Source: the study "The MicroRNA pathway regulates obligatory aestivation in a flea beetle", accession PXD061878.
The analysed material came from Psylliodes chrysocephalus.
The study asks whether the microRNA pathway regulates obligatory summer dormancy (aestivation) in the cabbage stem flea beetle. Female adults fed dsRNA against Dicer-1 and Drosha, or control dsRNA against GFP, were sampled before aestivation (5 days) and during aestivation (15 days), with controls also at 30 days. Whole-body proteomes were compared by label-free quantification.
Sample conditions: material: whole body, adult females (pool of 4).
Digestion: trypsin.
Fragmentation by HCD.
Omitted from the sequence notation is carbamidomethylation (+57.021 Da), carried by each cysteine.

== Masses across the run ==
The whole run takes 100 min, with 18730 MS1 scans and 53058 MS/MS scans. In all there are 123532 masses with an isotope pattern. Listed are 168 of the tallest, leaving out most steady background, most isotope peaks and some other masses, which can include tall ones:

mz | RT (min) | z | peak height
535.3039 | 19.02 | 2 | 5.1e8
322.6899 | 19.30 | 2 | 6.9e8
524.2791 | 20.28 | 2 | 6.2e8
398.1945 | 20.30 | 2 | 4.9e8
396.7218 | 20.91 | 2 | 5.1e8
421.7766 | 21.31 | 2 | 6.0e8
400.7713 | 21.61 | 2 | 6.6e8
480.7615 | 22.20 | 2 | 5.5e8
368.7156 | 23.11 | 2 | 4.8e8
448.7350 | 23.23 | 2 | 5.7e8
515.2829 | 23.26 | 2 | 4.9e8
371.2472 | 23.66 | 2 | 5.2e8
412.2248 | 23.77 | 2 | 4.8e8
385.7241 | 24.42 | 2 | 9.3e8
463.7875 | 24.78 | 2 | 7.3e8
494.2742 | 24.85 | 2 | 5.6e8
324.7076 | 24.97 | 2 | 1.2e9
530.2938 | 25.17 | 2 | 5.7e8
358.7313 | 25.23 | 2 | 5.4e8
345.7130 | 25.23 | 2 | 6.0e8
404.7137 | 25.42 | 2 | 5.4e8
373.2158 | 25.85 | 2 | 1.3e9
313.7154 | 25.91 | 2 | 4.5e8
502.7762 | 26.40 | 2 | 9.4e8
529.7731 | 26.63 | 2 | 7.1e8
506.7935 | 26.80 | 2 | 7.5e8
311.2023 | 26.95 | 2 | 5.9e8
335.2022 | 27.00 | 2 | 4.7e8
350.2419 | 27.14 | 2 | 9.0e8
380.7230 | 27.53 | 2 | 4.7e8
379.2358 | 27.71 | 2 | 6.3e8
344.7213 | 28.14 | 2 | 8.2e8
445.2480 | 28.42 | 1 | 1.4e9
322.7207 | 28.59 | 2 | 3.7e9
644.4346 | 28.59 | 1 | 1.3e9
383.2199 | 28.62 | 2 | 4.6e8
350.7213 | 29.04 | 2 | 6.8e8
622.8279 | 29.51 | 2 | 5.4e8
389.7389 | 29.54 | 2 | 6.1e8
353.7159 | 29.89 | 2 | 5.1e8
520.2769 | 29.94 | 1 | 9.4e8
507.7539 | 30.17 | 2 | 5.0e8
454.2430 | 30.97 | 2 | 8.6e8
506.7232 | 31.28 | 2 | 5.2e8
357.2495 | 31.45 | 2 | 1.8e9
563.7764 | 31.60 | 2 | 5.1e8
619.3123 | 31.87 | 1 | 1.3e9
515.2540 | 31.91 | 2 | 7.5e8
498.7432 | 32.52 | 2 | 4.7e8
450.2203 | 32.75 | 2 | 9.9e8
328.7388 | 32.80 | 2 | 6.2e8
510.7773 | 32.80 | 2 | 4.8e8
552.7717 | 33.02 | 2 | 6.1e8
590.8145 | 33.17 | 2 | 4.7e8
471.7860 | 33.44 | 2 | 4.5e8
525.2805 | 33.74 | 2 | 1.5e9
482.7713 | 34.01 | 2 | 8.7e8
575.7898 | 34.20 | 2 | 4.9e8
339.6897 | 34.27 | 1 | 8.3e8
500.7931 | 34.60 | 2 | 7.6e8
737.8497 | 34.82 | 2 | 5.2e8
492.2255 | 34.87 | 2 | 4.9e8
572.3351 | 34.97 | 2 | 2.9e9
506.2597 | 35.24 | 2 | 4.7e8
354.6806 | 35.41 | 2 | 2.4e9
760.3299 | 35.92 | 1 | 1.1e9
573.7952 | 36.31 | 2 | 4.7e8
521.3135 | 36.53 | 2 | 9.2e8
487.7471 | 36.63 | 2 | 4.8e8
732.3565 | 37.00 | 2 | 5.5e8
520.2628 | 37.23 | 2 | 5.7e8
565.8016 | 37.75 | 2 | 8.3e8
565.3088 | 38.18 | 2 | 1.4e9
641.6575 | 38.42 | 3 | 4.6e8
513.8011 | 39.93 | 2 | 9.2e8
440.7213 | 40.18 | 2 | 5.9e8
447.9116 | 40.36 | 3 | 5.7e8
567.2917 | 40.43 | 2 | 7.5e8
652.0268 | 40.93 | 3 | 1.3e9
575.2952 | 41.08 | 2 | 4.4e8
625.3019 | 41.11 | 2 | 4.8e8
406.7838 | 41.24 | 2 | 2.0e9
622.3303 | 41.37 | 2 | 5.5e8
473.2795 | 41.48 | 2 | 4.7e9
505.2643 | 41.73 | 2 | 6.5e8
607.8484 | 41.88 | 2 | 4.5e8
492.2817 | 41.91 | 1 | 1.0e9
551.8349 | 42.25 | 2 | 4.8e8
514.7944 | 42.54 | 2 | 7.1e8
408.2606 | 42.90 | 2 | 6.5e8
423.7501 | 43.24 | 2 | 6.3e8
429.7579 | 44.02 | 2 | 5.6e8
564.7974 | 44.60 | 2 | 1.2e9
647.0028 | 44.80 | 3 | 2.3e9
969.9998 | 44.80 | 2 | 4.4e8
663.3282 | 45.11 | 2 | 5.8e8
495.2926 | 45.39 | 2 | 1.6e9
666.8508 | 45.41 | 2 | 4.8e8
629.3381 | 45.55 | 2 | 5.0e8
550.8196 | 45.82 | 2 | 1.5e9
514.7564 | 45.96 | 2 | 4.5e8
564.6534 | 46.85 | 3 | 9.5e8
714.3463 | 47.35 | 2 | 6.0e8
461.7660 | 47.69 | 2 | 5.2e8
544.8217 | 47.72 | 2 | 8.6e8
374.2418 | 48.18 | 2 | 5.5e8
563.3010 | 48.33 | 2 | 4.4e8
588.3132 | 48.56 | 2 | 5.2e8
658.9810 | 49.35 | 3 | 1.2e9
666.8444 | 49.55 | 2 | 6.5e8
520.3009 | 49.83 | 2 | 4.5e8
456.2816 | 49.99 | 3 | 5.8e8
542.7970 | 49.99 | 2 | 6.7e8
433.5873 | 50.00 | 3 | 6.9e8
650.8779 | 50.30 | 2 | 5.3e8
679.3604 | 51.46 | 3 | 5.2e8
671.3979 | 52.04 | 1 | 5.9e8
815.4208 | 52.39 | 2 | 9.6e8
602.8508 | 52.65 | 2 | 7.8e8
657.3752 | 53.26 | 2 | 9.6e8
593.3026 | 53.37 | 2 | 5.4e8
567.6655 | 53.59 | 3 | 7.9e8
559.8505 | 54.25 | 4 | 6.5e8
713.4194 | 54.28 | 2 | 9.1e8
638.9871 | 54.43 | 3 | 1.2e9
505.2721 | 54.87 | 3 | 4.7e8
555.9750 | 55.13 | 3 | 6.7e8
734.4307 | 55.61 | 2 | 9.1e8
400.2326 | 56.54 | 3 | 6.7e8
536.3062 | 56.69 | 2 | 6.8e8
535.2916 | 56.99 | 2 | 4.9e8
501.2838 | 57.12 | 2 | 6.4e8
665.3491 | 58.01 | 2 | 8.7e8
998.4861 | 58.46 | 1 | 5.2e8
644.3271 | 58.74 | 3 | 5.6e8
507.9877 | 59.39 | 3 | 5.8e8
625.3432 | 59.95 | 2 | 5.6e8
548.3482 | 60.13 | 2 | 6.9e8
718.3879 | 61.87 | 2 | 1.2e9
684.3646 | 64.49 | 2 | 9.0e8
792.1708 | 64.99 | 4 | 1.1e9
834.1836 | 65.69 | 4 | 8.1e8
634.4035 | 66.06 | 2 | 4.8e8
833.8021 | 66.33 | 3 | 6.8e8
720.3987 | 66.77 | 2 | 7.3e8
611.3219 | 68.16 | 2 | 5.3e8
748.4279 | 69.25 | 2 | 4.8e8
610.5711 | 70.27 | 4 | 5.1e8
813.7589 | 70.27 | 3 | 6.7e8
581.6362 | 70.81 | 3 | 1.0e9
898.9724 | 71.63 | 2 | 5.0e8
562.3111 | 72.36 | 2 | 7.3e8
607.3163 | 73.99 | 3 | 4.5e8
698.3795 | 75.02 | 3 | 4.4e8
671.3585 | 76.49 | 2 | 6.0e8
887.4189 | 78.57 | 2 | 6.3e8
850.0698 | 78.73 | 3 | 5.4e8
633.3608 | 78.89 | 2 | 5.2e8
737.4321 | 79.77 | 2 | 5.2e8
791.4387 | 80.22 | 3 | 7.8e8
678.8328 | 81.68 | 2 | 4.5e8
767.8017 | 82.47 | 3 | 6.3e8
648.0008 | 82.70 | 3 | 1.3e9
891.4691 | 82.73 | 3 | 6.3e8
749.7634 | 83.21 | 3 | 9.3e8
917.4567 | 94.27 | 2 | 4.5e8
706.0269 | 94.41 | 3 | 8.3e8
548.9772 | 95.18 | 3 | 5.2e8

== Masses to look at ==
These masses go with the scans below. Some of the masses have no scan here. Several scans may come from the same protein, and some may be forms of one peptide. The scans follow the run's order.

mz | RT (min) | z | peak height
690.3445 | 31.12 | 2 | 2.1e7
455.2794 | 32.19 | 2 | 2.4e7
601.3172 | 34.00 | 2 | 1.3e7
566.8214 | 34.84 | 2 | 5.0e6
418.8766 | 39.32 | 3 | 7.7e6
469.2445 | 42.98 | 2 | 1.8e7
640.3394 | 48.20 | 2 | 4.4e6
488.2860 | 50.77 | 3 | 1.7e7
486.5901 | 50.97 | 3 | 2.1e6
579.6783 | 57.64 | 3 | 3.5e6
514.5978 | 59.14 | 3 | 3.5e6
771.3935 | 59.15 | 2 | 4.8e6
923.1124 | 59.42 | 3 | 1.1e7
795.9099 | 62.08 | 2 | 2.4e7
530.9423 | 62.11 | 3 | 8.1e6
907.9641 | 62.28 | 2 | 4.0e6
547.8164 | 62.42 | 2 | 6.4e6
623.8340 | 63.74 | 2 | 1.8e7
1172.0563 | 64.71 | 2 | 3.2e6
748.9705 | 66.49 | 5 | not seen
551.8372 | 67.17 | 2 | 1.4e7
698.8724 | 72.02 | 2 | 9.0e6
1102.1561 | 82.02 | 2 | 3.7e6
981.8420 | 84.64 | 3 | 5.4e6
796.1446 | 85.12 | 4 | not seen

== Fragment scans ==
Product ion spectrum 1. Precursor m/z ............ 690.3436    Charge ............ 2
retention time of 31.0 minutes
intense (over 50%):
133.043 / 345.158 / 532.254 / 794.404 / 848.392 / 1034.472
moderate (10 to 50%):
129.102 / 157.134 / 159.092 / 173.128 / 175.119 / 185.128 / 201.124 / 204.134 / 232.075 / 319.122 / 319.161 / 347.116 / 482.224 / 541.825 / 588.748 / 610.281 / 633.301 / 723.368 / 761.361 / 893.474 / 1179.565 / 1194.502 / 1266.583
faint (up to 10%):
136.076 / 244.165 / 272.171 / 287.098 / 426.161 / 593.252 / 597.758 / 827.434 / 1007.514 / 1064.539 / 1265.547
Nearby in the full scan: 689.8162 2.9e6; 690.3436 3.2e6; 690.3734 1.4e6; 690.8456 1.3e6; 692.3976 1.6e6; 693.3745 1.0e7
Ranking: not identified
A peptide near this m/z would explain some peaks: IACWSQTPMER [z=2] - y1 175.119, b2 185.128, b3 345.158, y4 532.254, y5 633.301, y6 761.361, y7 848.392, y8 1034.472, y9 1194.502, y10 1265.547

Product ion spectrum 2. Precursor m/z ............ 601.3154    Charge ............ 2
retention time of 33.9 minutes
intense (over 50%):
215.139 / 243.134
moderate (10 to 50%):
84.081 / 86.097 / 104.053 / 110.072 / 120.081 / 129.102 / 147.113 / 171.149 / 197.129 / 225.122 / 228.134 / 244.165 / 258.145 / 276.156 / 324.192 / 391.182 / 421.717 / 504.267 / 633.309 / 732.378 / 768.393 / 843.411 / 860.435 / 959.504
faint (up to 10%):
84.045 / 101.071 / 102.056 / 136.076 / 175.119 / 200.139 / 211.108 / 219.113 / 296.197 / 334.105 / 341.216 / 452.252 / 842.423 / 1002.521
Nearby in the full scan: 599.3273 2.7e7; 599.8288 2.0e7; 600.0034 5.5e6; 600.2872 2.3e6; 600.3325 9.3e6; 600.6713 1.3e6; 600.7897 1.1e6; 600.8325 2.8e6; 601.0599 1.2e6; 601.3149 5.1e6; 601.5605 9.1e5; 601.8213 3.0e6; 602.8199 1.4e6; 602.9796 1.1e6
Ranking: {"EIVQVEIDEK": "75%"}
Fragment assignments: [(84.045, "E-H2O immonium"), (84.081, "K-NH3 immonium"), (86.097, "L/I immonium"), (101.071, "Q immonium"), (102.056, "a1"), (129.102, "y1-H2O"), (147.113, "y1"), (200.139, "int VQ-CO"), (215.139, "a2"), (225.122, "b2-H2O"), (228.134, "int VQ"), (243.134, "b2"), (258.145, "y2-H2O"), (276.156, "y2"), (324.192, "b3-H2O"), (341.216, "int IVQ"), (391.182, "y3"), (421.717, "y7-H2O++"), (452.252, "b4-H2O"), (504.267, "y4"), (633.309, "y5"), (732.378, "y6"), (842.423, "y7-H2O"), (843.411, "y7-NH3"), (860.435, "y7"), (959.504, "y8")]

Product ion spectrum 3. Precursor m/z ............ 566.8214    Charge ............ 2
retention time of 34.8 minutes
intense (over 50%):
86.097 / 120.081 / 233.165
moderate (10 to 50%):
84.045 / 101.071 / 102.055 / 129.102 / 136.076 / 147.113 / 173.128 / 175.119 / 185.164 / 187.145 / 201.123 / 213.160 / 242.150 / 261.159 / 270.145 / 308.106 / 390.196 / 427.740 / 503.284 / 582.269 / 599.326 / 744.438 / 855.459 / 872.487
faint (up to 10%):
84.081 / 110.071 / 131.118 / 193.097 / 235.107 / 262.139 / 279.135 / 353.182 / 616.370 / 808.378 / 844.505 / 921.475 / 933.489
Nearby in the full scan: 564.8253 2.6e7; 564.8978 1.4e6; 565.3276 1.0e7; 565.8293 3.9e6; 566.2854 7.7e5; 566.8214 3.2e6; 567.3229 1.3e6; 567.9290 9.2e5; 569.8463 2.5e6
Ranking: {"FIQQIIQDK": "99%"}
Protein: Large ribosomal subunit protein uL3m (PSYICH_LOCUS9645, A0A9P0D3H6)
Fragment assignments: [(84.045, "Q-NH3 immonium"), (84.081, "K-NH3 immonium"), (86.097, "L/I immonium"), (101.071, "Q immonium"), (120.081, "F immonium"), (129.102, "y1-H2O"), (147.113, "y1"), (233.165, "a2"), (242.150, "int IQ"), (261.159, "b2"), (262.139, "y2"), (390.196, "y3"), (427.740, "y7-H2O++"), (503.284, "y4"), (616.370, "y5"), (744.438, "y6"), (855.459, "y7-NH3"), (872.487, "y7")]

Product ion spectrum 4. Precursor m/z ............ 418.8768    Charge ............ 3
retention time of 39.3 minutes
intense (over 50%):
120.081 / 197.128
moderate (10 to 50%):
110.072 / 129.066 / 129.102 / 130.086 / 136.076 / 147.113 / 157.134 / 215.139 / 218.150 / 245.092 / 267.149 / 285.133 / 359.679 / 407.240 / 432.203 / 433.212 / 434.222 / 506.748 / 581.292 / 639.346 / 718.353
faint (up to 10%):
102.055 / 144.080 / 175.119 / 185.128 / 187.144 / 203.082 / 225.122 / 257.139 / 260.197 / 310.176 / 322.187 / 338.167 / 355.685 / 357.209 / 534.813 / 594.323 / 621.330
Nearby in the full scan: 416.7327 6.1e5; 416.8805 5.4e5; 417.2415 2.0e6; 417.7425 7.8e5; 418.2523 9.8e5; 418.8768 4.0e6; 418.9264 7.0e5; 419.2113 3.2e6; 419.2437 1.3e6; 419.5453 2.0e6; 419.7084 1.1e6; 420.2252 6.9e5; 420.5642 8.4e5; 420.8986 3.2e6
Ranking: {"EIFFHFSEAK": "99%"}
Protein: Cold shock domain-containing protein E1 (PSYICH_LOCUS1410, A0A9P0G6Z6)
Fragment assignments: [(102.055, "a1"), (110.072, "H immonium"), (120.081, "F immonium"), (129.102, "y1-H2O"), (130.086, "y1-NH3"), (147.113, "y1"), (215.139, "a2"), (218.150, "y2"), (225.122, "b2-H2O"), (257.139, "int FH-CO"), (285.133, "int FH"), (338.167, "y8+++"), (359.679, "y6++"), (432.203, "int FFH"), (433.212, "y7++"), (434.222, "y4"), (506.748, "y8++"), (581.292, "y5"), (718.353, "y6")]

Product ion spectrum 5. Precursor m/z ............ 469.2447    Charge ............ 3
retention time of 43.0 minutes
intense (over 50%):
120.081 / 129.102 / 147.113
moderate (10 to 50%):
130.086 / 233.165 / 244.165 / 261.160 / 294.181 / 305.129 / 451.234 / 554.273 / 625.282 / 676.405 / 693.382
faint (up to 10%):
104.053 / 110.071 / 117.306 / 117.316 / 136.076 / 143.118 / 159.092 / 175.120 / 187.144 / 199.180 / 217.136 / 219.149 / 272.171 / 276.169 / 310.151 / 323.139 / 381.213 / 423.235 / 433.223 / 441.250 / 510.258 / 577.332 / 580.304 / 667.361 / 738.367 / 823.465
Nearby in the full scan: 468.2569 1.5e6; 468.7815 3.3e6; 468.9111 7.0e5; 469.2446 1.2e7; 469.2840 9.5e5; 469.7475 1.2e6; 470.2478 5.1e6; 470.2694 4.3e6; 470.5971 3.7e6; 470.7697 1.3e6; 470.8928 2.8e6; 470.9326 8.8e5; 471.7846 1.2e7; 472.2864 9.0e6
Ranking: {"ATHIMLLDESFK picked at isotope +1": "99%"}
Protein: Cold shock domain-containing protein E1 (PSYICH_LOCUS1410, A0A9P0G6Z6)
Fragment assignments: [(104.053, "M immonium"), (110.071, "H immonium"), (120.081, "F immonium"), (129.102, "y1-H2O"), (130.086, "y1-NH3"), (147.113, "y1"), (276.169, "y2-H2O"), (294.181, "y2"), (310.151, "b3"), (381.213, "y3"), (423.235, "b4"), (510.258, "y4"), (554.273, "b5"), (625.282, "y5"), (667.361, "b6"), (738.367, "y6")]

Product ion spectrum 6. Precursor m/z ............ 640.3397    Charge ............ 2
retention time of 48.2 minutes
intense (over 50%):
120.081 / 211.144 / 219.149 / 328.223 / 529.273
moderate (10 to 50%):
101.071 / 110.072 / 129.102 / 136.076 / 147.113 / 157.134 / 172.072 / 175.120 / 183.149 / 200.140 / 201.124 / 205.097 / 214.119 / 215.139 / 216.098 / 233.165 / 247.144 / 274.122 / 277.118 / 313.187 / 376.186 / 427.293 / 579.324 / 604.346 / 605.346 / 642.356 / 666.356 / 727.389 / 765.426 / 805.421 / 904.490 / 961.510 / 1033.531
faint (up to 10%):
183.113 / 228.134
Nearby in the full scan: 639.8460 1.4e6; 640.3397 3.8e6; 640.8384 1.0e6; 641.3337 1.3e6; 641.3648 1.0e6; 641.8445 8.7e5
Ranking: {"VFEVYIPQER": "95%"}
Protein: Protein NDUFAF4 homolog (PSYICH_LOCUS9568, A0A9P0D0E6)
Fragment assignments: [(101.071, "Q immonium"), (120.081, "F immonium"), (136.076, "Y immonium"), (175.120, "y1"), (183.149, "int IP-CO"), (211.144, "int IP"), (219.149, "a2"), (247.144, "b2"), (277.118, "int FE"), (376.186, "b3"), (529.273, "y4"), (642.356, "y5"), (805.421, "y6"), (904.490, "y7"), (1033.531, "y8")]

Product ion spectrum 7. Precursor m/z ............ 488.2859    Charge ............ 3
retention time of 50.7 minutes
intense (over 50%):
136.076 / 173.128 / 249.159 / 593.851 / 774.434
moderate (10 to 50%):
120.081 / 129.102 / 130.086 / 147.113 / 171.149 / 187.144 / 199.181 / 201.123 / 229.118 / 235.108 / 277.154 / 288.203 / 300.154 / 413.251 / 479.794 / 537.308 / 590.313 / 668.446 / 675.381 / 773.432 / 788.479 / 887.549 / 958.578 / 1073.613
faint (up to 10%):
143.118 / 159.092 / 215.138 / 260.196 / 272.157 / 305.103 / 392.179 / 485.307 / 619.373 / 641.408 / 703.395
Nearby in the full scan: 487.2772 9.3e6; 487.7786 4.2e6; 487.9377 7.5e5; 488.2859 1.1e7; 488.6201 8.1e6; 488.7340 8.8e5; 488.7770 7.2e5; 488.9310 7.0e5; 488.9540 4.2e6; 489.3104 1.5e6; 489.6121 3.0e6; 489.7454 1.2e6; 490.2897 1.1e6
Ranking: {"IYLDAVFRPQLK": "99%"}
Protein: Presequence protease, mitochondrial (PSYICH_LOCUS6277, A0A9P0CNM9)
Fragment assignments: [(120.081, "F immonium"), (129.102, "y1-H2O"), (130.086, "y1-NH3"), (136.076, "Y immonium"), (147.113, "y1"), (201.123, "int LD-CO"), (229.118, "int LD"), (249.159, "a2"), (260.196, "y2"), (277.154, "b2"), (300.154, "int LDA"), (392.179, "int YLD"), (479.794, "y8++"), (485.307, "y4"), (537.308, "y9++"), (593.851, "y10++"), (641.408, "y5"), (788.479, "y6"), (887.549, "y7"), (958.578, "y8"), (1073.613, "y9")]

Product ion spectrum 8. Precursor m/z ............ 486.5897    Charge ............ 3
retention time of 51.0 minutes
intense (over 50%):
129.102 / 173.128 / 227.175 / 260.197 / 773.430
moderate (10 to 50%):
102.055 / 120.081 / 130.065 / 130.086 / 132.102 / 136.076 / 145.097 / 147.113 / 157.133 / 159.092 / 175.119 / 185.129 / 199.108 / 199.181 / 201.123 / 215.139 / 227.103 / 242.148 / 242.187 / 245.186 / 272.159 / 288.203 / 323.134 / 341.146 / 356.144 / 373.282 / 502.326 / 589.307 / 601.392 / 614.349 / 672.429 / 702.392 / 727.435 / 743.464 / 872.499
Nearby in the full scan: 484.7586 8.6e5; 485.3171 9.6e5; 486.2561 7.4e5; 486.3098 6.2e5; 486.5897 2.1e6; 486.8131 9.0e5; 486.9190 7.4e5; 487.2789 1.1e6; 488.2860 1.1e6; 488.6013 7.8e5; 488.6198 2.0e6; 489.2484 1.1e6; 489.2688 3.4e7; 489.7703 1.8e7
Ranking: unknown

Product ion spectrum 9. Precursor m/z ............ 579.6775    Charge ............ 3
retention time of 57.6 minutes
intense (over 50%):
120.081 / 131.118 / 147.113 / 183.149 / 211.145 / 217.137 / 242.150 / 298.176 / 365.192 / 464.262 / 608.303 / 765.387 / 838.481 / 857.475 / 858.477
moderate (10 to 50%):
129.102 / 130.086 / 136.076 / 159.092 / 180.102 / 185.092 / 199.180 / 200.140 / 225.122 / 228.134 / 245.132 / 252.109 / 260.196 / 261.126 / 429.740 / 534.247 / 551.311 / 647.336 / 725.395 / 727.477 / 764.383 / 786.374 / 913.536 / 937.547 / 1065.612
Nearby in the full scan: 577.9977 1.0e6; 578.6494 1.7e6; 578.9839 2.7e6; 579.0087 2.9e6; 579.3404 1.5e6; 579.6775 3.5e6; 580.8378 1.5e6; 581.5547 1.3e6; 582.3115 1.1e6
Ranking: {"IQTTLLQVLDNHVIK picked at isotope +2": "99%"}
Protein: Large ribosomal subunit protein uL3m (PSYICH_LOCUS9645, A0A9P0D3H6)
Fragment assignments: [(129.102, "y1-H2O"), (130.086, "y1-NH3"), (147.113, "y1"), (225.122, "b2-NH3"), (242.150, "b2"), (260.196, "y2"), (464.262, "int NHVI"), (725.395, "y6"), (838.481, "y7"), (937.547, "y8"), (1065.612, "y9")]

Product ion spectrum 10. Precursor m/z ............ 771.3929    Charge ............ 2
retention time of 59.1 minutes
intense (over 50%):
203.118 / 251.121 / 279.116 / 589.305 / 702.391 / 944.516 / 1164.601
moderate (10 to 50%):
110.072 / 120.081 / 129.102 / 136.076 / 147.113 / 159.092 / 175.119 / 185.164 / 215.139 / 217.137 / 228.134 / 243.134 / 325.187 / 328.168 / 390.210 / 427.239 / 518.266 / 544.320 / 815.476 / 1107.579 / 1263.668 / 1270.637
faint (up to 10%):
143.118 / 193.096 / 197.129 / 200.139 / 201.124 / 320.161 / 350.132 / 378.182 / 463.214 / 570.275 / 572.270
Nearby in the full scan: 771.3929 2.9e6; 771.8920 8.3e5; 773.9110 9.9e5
Ranking: {"FMVGYELLAQSQR": "99%"}
Protein: Galactose-1-phosphate uridylyltransferase (PSYICH_LOCUS6578, A0A9P0GD81)
Fragment assignments: [(120.081, "F immonium"), (136.076, "Y immonium"), (175.119, "y1"), (215.139, "int EL-CO"), (243.134, "int EL"), (251.121, "a2"), (279.116, "b2"), (320.161, "int VGY"), (350.132, "int GYE"), (378.182, "b3"), (390.210, "y3"), (518.266, "y4"), (589.305, "y5"), (702.391, "y6"), (815.476, "y7"), (944.516, "y8"), (1107.579, "y9"), (1164.601, "y10"), (1263.668, "y11")]

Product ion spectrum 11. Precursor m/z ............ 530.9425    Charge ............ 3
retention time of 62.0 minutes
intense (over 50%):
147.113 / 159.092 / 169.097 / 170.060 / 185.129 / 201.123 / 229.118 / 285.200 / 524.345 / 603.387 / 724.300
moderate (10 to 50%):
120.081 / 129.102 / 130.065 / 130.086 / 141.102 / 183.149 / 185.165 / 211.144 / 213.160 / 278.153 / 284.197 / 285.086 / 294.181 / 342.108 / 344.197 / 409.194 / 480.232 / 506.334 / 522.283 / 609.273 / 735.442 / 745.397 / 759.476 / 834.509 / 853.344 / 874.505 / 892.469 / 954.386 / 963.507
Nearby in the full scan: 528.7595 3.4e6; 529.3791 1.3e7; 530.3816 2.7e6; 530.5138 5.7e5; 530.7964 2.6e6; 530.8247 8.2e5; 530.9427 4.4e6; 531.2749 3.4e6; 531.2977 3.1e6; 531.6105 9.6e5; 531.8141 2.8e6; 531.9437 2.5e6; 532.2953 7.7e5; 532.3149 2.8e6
Ranking: {"LPLTVLTEDEAMMK": "99%"}
Protein: Uncharacterized protein (PSYICH_LOCUS10269, A0A9P0D2E7)
Fragment assignments: [(129.102, "y1-H2O"), (130.086, "y1-NH3"), (147.113, "y1"), (183.149, "a2"), (211.144, "b2"), (278.153, "y2"), (409.194, "y3"), (480.232, "y4"), (506.334, "b5-H2O"), (524.345, "b5"), (609.273, "y5"), (724.300, "y6"), (853.344, "y7"), (954.386, "y8")]

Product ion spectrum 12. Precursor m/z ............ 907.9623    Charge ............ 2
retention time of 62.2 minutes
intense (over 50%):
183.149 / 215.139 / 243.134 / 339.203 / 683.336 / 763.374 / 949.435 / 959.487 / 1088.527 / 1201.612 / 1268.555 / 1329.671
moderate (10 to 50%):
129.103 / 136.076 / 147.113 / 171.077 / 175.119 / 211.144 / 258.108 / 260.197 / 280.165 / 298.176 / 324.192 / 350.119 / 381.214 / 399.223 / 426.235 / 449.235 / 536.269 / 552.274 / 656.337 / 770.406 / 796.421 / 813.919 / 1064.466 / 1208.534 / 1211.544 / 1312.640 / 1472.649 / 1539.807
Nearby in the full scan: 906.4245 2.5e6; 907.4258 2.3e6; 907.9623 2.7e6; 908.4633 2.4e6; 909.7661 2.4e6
Ranking: {"TSSPIQIEYIFSSNTK": "99%"}
Protein: Heparan-alpha-glucosaminide N-acetyltransferase (PSYICH_LOCUS976, A0A9P0CCW1)
Fragment assignments: [(129.103, "y1-H2O"), (136.076, "Y immonium"), (147.113, "y1"), (171.077, "b2-H2O"), (258.108, "b3-H2O"), (280.165, "int SPI-H2O"), (298.176, "int SPI"), (339.203, "int PIQ"), (426.235, "int SPIQ"), (449.235, "y4"), (536.269, "y5"), (656.337, "y11-H2O++"), (683.336, "y6"), (770.406, "y13++"), (796.421, "y7"), (813.919, "y14++"), (959.487, "y8"), (1088.527, "y9"), (1201.612, "y10"), (1312.640, "y11-NH3"), (1329.671, "y11"), (1539.807, "y13")]

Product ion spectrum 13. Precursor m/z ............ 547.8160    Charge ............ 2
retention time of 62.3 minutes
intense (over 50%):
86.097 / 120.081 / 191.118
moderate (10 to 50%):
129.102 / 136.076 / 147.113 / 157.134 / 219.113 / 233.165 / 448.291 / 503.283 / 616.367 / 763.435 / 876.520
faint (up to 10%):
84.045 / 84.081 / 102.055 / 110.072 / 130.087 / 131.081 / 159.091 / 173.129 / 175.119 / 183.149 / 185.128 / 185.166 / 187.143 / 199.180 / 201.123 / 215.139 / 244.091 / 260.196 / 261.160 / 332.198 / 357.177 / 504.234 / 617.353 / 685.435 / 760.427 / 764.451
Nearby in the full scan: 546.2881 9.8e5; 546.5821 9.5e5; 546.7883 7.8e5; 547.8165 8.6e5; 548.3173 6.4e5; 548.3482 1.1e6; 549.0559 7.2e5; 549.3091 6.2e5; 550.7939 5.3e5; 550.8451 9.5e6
Ranking: {"AFLFLNEIK": "99%"}
Protein: Vesicle-associated membrane protein 7 (PSYICH_LOCUS3995, A0A9P0CQZ7)
Fragment assignments: [(84.045, "E-H2O immonium"), (84.081, "K-NH3 immonium"), (86.097, "L/I immonium"), (102.055, "E immonium"), (120.081, "F immonium"), (129.102, "y1-H2O"), (130.087, "y1-NH3"), (147.113, "y1"), (191.118, "a2"), (219.113, "b2"), (233.165, "int FL-CO"), (244.091, "int NE"), (260.196, "y2"), (261.160, "int FL"), (332.198, "b3"), (357.177, "int LNE"), (503.283, "y4"), (616.367, "y5"), (763.435, "y6"), (876.520, "y7")]

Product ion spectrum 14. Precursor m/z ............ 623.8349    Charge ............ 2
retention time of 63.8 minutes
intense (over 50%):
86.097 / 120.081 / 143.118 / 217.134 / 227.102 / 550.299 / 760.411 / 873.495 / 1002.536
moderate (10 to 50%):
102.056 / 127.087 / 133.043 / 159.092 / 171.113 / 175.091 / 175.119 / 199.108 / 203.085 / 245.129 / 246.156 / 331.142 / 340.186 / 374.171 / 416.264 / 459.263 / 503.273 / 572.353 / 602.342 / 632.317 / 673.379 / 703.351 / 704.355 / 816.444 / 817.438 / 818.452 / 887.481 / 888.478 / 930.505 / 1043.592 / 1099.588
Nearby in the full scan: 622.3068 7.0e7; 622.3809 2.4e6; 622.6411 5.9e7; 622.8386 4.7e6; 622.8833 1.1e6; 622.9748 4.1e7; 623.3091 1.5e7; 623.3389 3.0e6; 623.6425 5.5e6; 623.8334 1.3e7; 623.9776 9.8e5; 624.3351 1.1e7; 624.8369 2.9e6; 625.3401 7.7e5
Ranking: {"AMLDEIVNIAR picked at isotope +2": "40%", "AMLDEIVN(deam)IAR picked at isotope +1": "5%"}
Either deamidation, or the instrument picked a heavier isotope.
Protein: Presequence protease, mitochondrial (PSYICH_LOCUS6277, A0A9P0CNM9), if the peptide is right
Fragment assignments, assuming the first: [(86.097, "L/I immonium"), (102.056, "E immonium"), (175.091, "a2"), (175.119, "y1"), (203.085, "b2"), (246.156, "y2"), (572.353, "y5")]

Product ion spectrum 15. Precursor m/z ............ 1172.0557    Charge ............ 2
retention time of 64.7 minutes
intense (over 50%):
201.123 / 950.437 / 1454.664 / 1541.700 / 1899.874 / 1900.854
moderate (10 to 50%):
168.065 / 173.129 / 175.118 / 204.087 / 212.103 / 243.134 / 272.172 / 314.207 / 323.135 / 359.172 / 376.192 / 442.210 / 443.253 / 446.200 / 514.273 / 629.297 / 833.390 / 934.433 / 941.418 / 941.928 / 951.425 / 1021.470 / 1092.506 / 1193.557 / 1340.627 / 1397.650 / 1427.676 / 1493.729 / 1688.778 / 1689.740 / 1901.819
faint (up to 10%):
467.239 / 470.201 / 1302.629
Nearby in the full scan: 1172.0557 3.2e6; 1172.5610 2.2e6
Ranking: {"SLIEPNFSGGFTASTGFDNQPR picked at isotope +1": "99%"}
Protein: Presequence protease, mitochondrial (PSYICH_LOCUS6277, A0A9P0CNM9)
Fragment assignments: [(173.129, "a2"), (175.118, "y1"), (201.123, "b2"), (212.103, "int PN"), (243.134, "int IE"), (272.172, "y2"), (314.207, "b3"), (359.172, "int PNF"), (443.253, "b4"), (446.200, "int PNFS"), (514.273, "y4"), (629.297, "y5"), (833.390, "y7"), (934.433, "y8"), (941.928, "y18-NH3++"), (950.437, "y18++"), (1021.470, "y9"), (1092.506, "y10"), (1193.557, "y11"), (1340.627, "y12"), (1397.650, "y13"), (1454.664, "y14"), (1541.700, "y15"), (1688.778, "y16"), (1899.874, "y18")]

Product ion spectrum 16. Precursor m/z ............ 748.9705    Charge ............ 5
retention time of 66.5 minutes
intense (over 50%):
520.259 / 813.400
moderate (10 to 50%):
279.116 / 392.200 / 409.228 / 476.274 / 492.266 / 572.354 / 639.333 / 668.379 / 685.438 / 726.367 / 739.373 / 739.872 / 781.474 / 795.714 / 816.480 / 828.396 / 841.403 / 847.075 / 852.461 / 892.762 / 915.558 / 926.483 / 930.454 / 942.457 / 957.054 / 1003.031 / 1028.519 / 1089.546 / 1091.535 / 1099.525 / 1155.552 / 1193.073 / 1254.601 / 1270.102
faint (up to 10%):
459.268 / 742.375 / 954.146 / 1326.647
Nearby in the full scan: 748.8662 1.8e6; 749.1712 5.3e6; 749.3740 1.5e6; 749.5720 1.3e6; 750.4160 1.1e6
Ranking: {"TSGLNFNSHIGESLFHLHTYEPGLYISSYSLEK": "90%"}
Protein: Presequence protease, mitochondrial (PSYICH_LOCUS6277, A0A9P0CNM9)
Fragment assignments: [(476.274, "y4"), (639.333, "y5"), (726.367, "y6"), (795.714, "b21+++"), (813.400, "y7"), (847.075, "b23+++"), (926.483, "y8"), (1089.546, "y9"), (1193.073, "b21++"), (1270.102, "b23++"), (1326.647, "b24++")]

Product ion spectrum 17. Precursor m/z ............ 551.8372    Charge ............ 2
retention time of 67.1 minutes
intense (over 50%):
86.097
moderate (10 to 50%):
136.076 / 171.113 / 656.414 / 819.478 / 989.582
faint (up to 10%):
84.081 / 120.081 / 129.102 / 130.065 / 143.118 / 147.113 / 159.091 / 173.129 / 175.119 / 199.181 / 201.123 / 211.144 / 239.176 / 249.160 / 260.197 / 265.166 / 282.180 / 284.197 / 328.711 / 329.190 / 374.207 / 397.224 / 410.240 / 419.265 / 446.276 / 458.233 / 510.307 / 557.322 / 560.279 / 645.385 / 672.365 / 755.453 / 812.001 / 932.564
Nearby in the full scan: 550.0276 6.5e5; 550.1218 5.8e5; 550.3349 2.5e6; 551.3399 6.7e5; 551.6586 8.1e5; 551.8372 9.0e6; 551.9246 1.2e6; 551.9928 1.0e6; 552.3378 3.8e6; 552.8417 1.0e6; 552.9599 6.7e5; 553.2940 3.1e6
Ranking: {"IGIYPLWLK": "99%"}
Protein: Large ribosomal subunit protein uL3m (PSYICH_LOCUS9645, A0A9P0D3H6)
Fragment assignments: [(84.081, "K-NH3 immonium"), (86.097, "L/I immonium"), (129.102, "y1-H2O"), (136.076, "Y immonium"), (143.118, "a2"), (147.113, "y1"), (159.091, "W immonium"), (171.113, "b2"), (211.144, "int PL"), (260.197, "y2"), (284.197, "b3"), (328.711, "y5++"), (374.207, "int IYP"), (397.224, "int PLW"), (410.240, "y6++"), (446.276, "y3"), (510.307, "int PLWL"), (656.414, "y5"), (819.478, "y6"), (932.564, "y7"), (989.582, "y8")]

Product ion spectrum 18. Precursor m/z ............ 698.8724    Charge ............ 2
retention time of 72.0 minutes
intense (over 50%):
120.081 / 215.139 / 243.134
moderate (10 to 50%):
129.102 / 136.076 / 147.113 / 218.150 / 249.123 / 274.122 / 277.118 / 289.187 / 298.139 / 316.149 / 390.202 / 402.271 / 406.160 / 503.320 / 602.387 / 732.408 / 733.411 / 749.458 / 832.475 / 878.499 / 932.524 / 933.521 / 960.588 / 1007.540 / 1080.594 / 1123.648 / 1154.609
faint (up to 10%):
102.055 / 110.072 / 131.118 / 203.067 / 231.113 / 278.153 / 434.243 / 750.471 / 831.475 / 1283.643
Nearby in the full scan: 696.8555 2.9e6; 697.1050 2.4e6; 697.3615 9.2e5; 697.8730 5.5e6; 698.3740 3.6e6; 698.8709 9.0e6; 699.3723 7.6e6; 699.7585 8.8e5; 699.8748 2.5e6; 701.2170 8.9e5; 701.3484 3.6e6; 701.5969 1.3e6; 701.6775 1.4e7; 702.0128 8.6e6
Ranking: {"DSIFTVGLQGVMK picked at isotope +2": "99%"}
Protein: Presequence protease, mitochondrial (PSYICH_LOCUS6277, A0A9P0CNM9)
Fragment assignments: [(120.081, "F immonium"), (129.102, "y1-H2O"), (147.113, "y1"), (203.067, "b2"), (278.153, "y2"), (298.139, "b3-H2O"), (316.149, "b3"), (434.243, "y4"), (732.408, "y7"), (733.411, "y7 isotope"), (831.475, "y8"), (832.475, "y8 isotope"), (932.524, "y9"), (933.521, "y9 isotope")]

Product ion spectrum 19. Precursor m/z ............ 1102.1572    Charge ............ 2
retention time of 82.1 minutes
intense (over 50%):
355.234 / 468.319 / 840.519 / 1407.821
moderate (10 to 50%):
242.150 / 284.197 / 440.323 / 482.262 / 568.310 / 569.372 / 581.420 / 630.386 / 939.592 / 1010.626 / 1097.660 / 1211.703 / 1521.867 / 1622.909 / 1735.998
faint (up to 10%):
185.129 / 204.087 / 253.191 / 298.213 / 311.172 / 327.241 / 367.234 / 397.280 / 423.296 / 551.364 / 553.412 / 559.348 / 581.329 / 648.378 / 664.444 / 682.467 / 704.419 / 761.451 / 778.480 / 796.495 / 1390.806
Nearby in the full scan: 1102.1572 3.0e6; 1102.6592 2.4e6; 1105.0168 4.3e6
Ranking: unknown

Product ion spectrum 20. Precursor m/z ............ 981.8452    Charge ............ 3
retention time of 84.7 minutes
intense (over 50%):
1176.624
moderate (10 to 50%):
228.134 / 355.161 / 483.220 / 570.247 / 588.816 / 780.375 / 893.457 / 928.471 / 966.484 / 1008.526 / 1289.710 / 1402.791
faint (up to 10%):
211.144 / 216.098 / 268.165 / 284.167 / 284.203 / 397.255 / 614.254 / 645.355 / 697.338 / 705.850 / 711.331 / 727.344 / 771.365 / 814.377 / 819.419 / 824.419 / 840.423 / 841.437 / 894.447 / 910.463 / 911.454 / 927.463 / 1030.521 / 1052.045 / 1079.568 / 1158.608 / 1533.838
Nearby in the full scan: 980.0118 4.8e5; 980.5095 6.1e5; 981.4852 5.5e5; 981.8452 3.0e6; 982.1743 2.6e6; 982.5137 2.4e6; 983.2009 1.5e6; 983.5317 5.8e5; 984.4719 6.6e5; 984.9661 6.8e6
Ranking: {"GILNTNDLSPEQQMLLPLFCYVIHK": "90%"}
Protein: Presequence protease, mitochondrial (PSYICH_LOCUS6277, A0A9P0CNM9)
Fragment assignments: [(211.144, "int LP"), (216.098, "int NT"), (228.134, "int LN"), (284.167, "y2"), (355.161, "int PEQ"), (397.255, "y3"), (483.220, "int PEQQ"), (588.816, "y9++"), (645.355, "y10++"), (711.331, "b7-NH3"), (727.344, "int PEQQML"), (780.375, "int PLFCYV"), (819.419, "y6"), (824.419, "b8-NH3"), (841.437, "b8"), (910.463, "b9-H2O"), (911.454, "b9-NH3"), (928.471, "b9"), (966.484, "y7"), (1008.526, "y16++"), (1052.045, "y17++"), (1079.568, "y8"), (1176.624, "y9"), (1289.710, "y10"), (1402.791, "y11"), (1533.838, "y12")]

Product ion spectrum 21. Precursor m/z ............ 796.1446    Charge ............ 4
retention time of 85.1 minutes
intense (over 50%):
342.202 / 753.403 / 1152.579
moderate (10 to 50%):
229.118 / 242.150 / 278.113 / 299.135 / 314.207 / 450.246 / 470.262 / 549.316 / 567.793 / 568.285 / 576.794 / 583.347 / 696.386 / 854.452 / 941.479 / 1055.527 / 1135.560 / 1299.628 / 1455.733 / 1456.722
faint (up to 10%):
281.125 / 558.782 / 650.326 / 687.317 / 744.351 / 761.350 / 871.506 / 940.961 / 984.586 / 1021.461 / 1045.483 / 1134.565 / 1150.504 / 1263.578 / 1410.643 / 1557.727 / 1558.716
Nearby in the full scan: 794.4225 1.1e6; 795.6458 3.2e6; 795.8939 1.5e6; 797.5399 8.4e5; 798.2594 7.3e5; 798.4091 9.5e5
Ranking: unidentified

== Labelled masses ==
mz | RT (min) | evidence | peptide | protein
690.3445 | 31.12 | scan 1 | no label | -
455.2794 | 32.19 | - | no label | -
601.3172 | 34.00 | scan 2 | EIVQVEIDEK (uncertain) | -
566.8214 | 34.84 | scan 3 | FIQQIIQDK | Large ribosomal subunit protein uL3m (A0A9P0D3H6)
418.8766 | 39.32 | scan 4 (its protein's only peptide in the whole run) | EIFFHFSEAK | Cold shock domain-containing protein E1 (A0A9P0G6Z6) (rests on one peptide)
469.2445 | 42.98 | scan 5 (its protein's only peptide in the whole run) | ATHIMLLDESFK picked at isotope +1 | Cold shock domain-containing protein E1 (A0A9P0G6Z6) (rests on one peptide)
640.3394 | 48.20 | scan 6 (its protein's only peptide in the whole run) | VFEVYIPQER | Protein NDUFAF4 homolog (A0A9P0D0E6) (rests on one peptide)
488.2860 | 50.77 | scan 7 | IYLDAVFRPQLK | Presequence protease, mitochondrial (A0A9P0CNM9)
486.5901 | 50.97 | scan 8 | no label | -
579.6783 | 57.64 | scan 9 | IQTTLLQVLDNHVIK picked at isotope +2 | Large ribosomal subunit protein uL3m (A0A9P0D3H6)
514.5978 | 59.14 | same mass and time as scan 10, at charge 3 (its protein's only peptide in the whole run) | FMVGYELLAQSQR | Galactose-1-phosphate uridylyltransferase (A0A9P0GD81) (rests on one peptide)
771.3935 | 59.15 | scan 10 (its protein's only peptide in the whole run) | FMVGYELLAQSQR | Galactose-1-phosphate uridylyltransferase (A0A9P0GD81) (rests on one peptide)
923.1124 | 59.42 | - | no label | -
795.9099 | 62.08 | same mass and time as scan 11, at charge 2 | LPLTVLTEDEAMMK | Uncharacterized protein (A0A9P0D2E7)
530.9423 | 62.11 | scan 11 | LPLTVLTEDEAMMK | Uncharacterized protein (A0A9P0D2E7)
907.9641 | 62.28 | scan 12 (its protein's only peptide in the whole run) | TSSPIQIEYIFSSNTK | Heparan-alpha-glucosaminide N-acetyltransferase (A0A9P0CCW1) (rests on one peptide)
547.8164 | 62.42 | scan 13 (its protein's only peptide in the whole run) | AFLFLNEIK | Vesicle-associated membrane protein 7 (A0A9P0CQZ7) (rests on one peptide)
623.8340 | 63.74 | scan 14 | AMLDEIVNIAR picked at isotope +2 (only a guess) | Presequence protease, mitochondrial (A0A9P0CNM9), if the peptide is right
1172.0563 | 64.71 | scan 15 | SLIEPNFSGGFTASTGFDNQPR picked at isotope +1 | Presequence protease, mitochondrial (A0A9P0CNM9)
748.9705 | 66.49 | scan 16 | TSGLNFNSHIGESLFHLHTYEPGLYISSYSLEK | Presequence protease, mitochondrial (A0A9P0CNM9)
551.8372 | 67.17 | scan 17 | IGIYPLWLK | Large ribosomal subunit protein uL3m (A0A9P0D3H6)
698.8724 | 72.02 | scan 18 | DSIFTVGLQGVMK picked at isotope +2 | Presequence protease, mitochondrial (A0A9P0CNM9)
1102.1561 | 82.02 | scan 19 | no label | -
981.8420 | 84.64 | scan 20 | GILNTNDLSPEQQMLLPLFCYVIHK | Presequence protease, mitochondrial (A0A9P0CNM9)
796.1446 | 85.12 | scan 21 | no label | -

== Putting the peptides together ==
- Scans 3, 9 and 17: 3 peptides of Large ribosomal subunit protein uL3m (PSYICH_LOCUS9645, A0A9P0D3H6). These scans cover residues 70-78, 108-116 and 121-135 of its 365 residues.
- Scans 4 and 5: 2 peptides of Cold shock domain-containing protein E1 (PSYICH_LOCUS1410, A0A9P0G6Z6). These scans cover residues 312-321 and 435-446 of its 935 residues.
- Scans 7, 15, 16, 18 and 20: 5 peptides of Presequence protease, mitochondrial (PSYICH_LOCUS6277, A0A9P0CNM9). These scans cover residues 164-175, 367-401, 602-626 and 645-677 of its 1027 residues. Scan 14 may belong here too.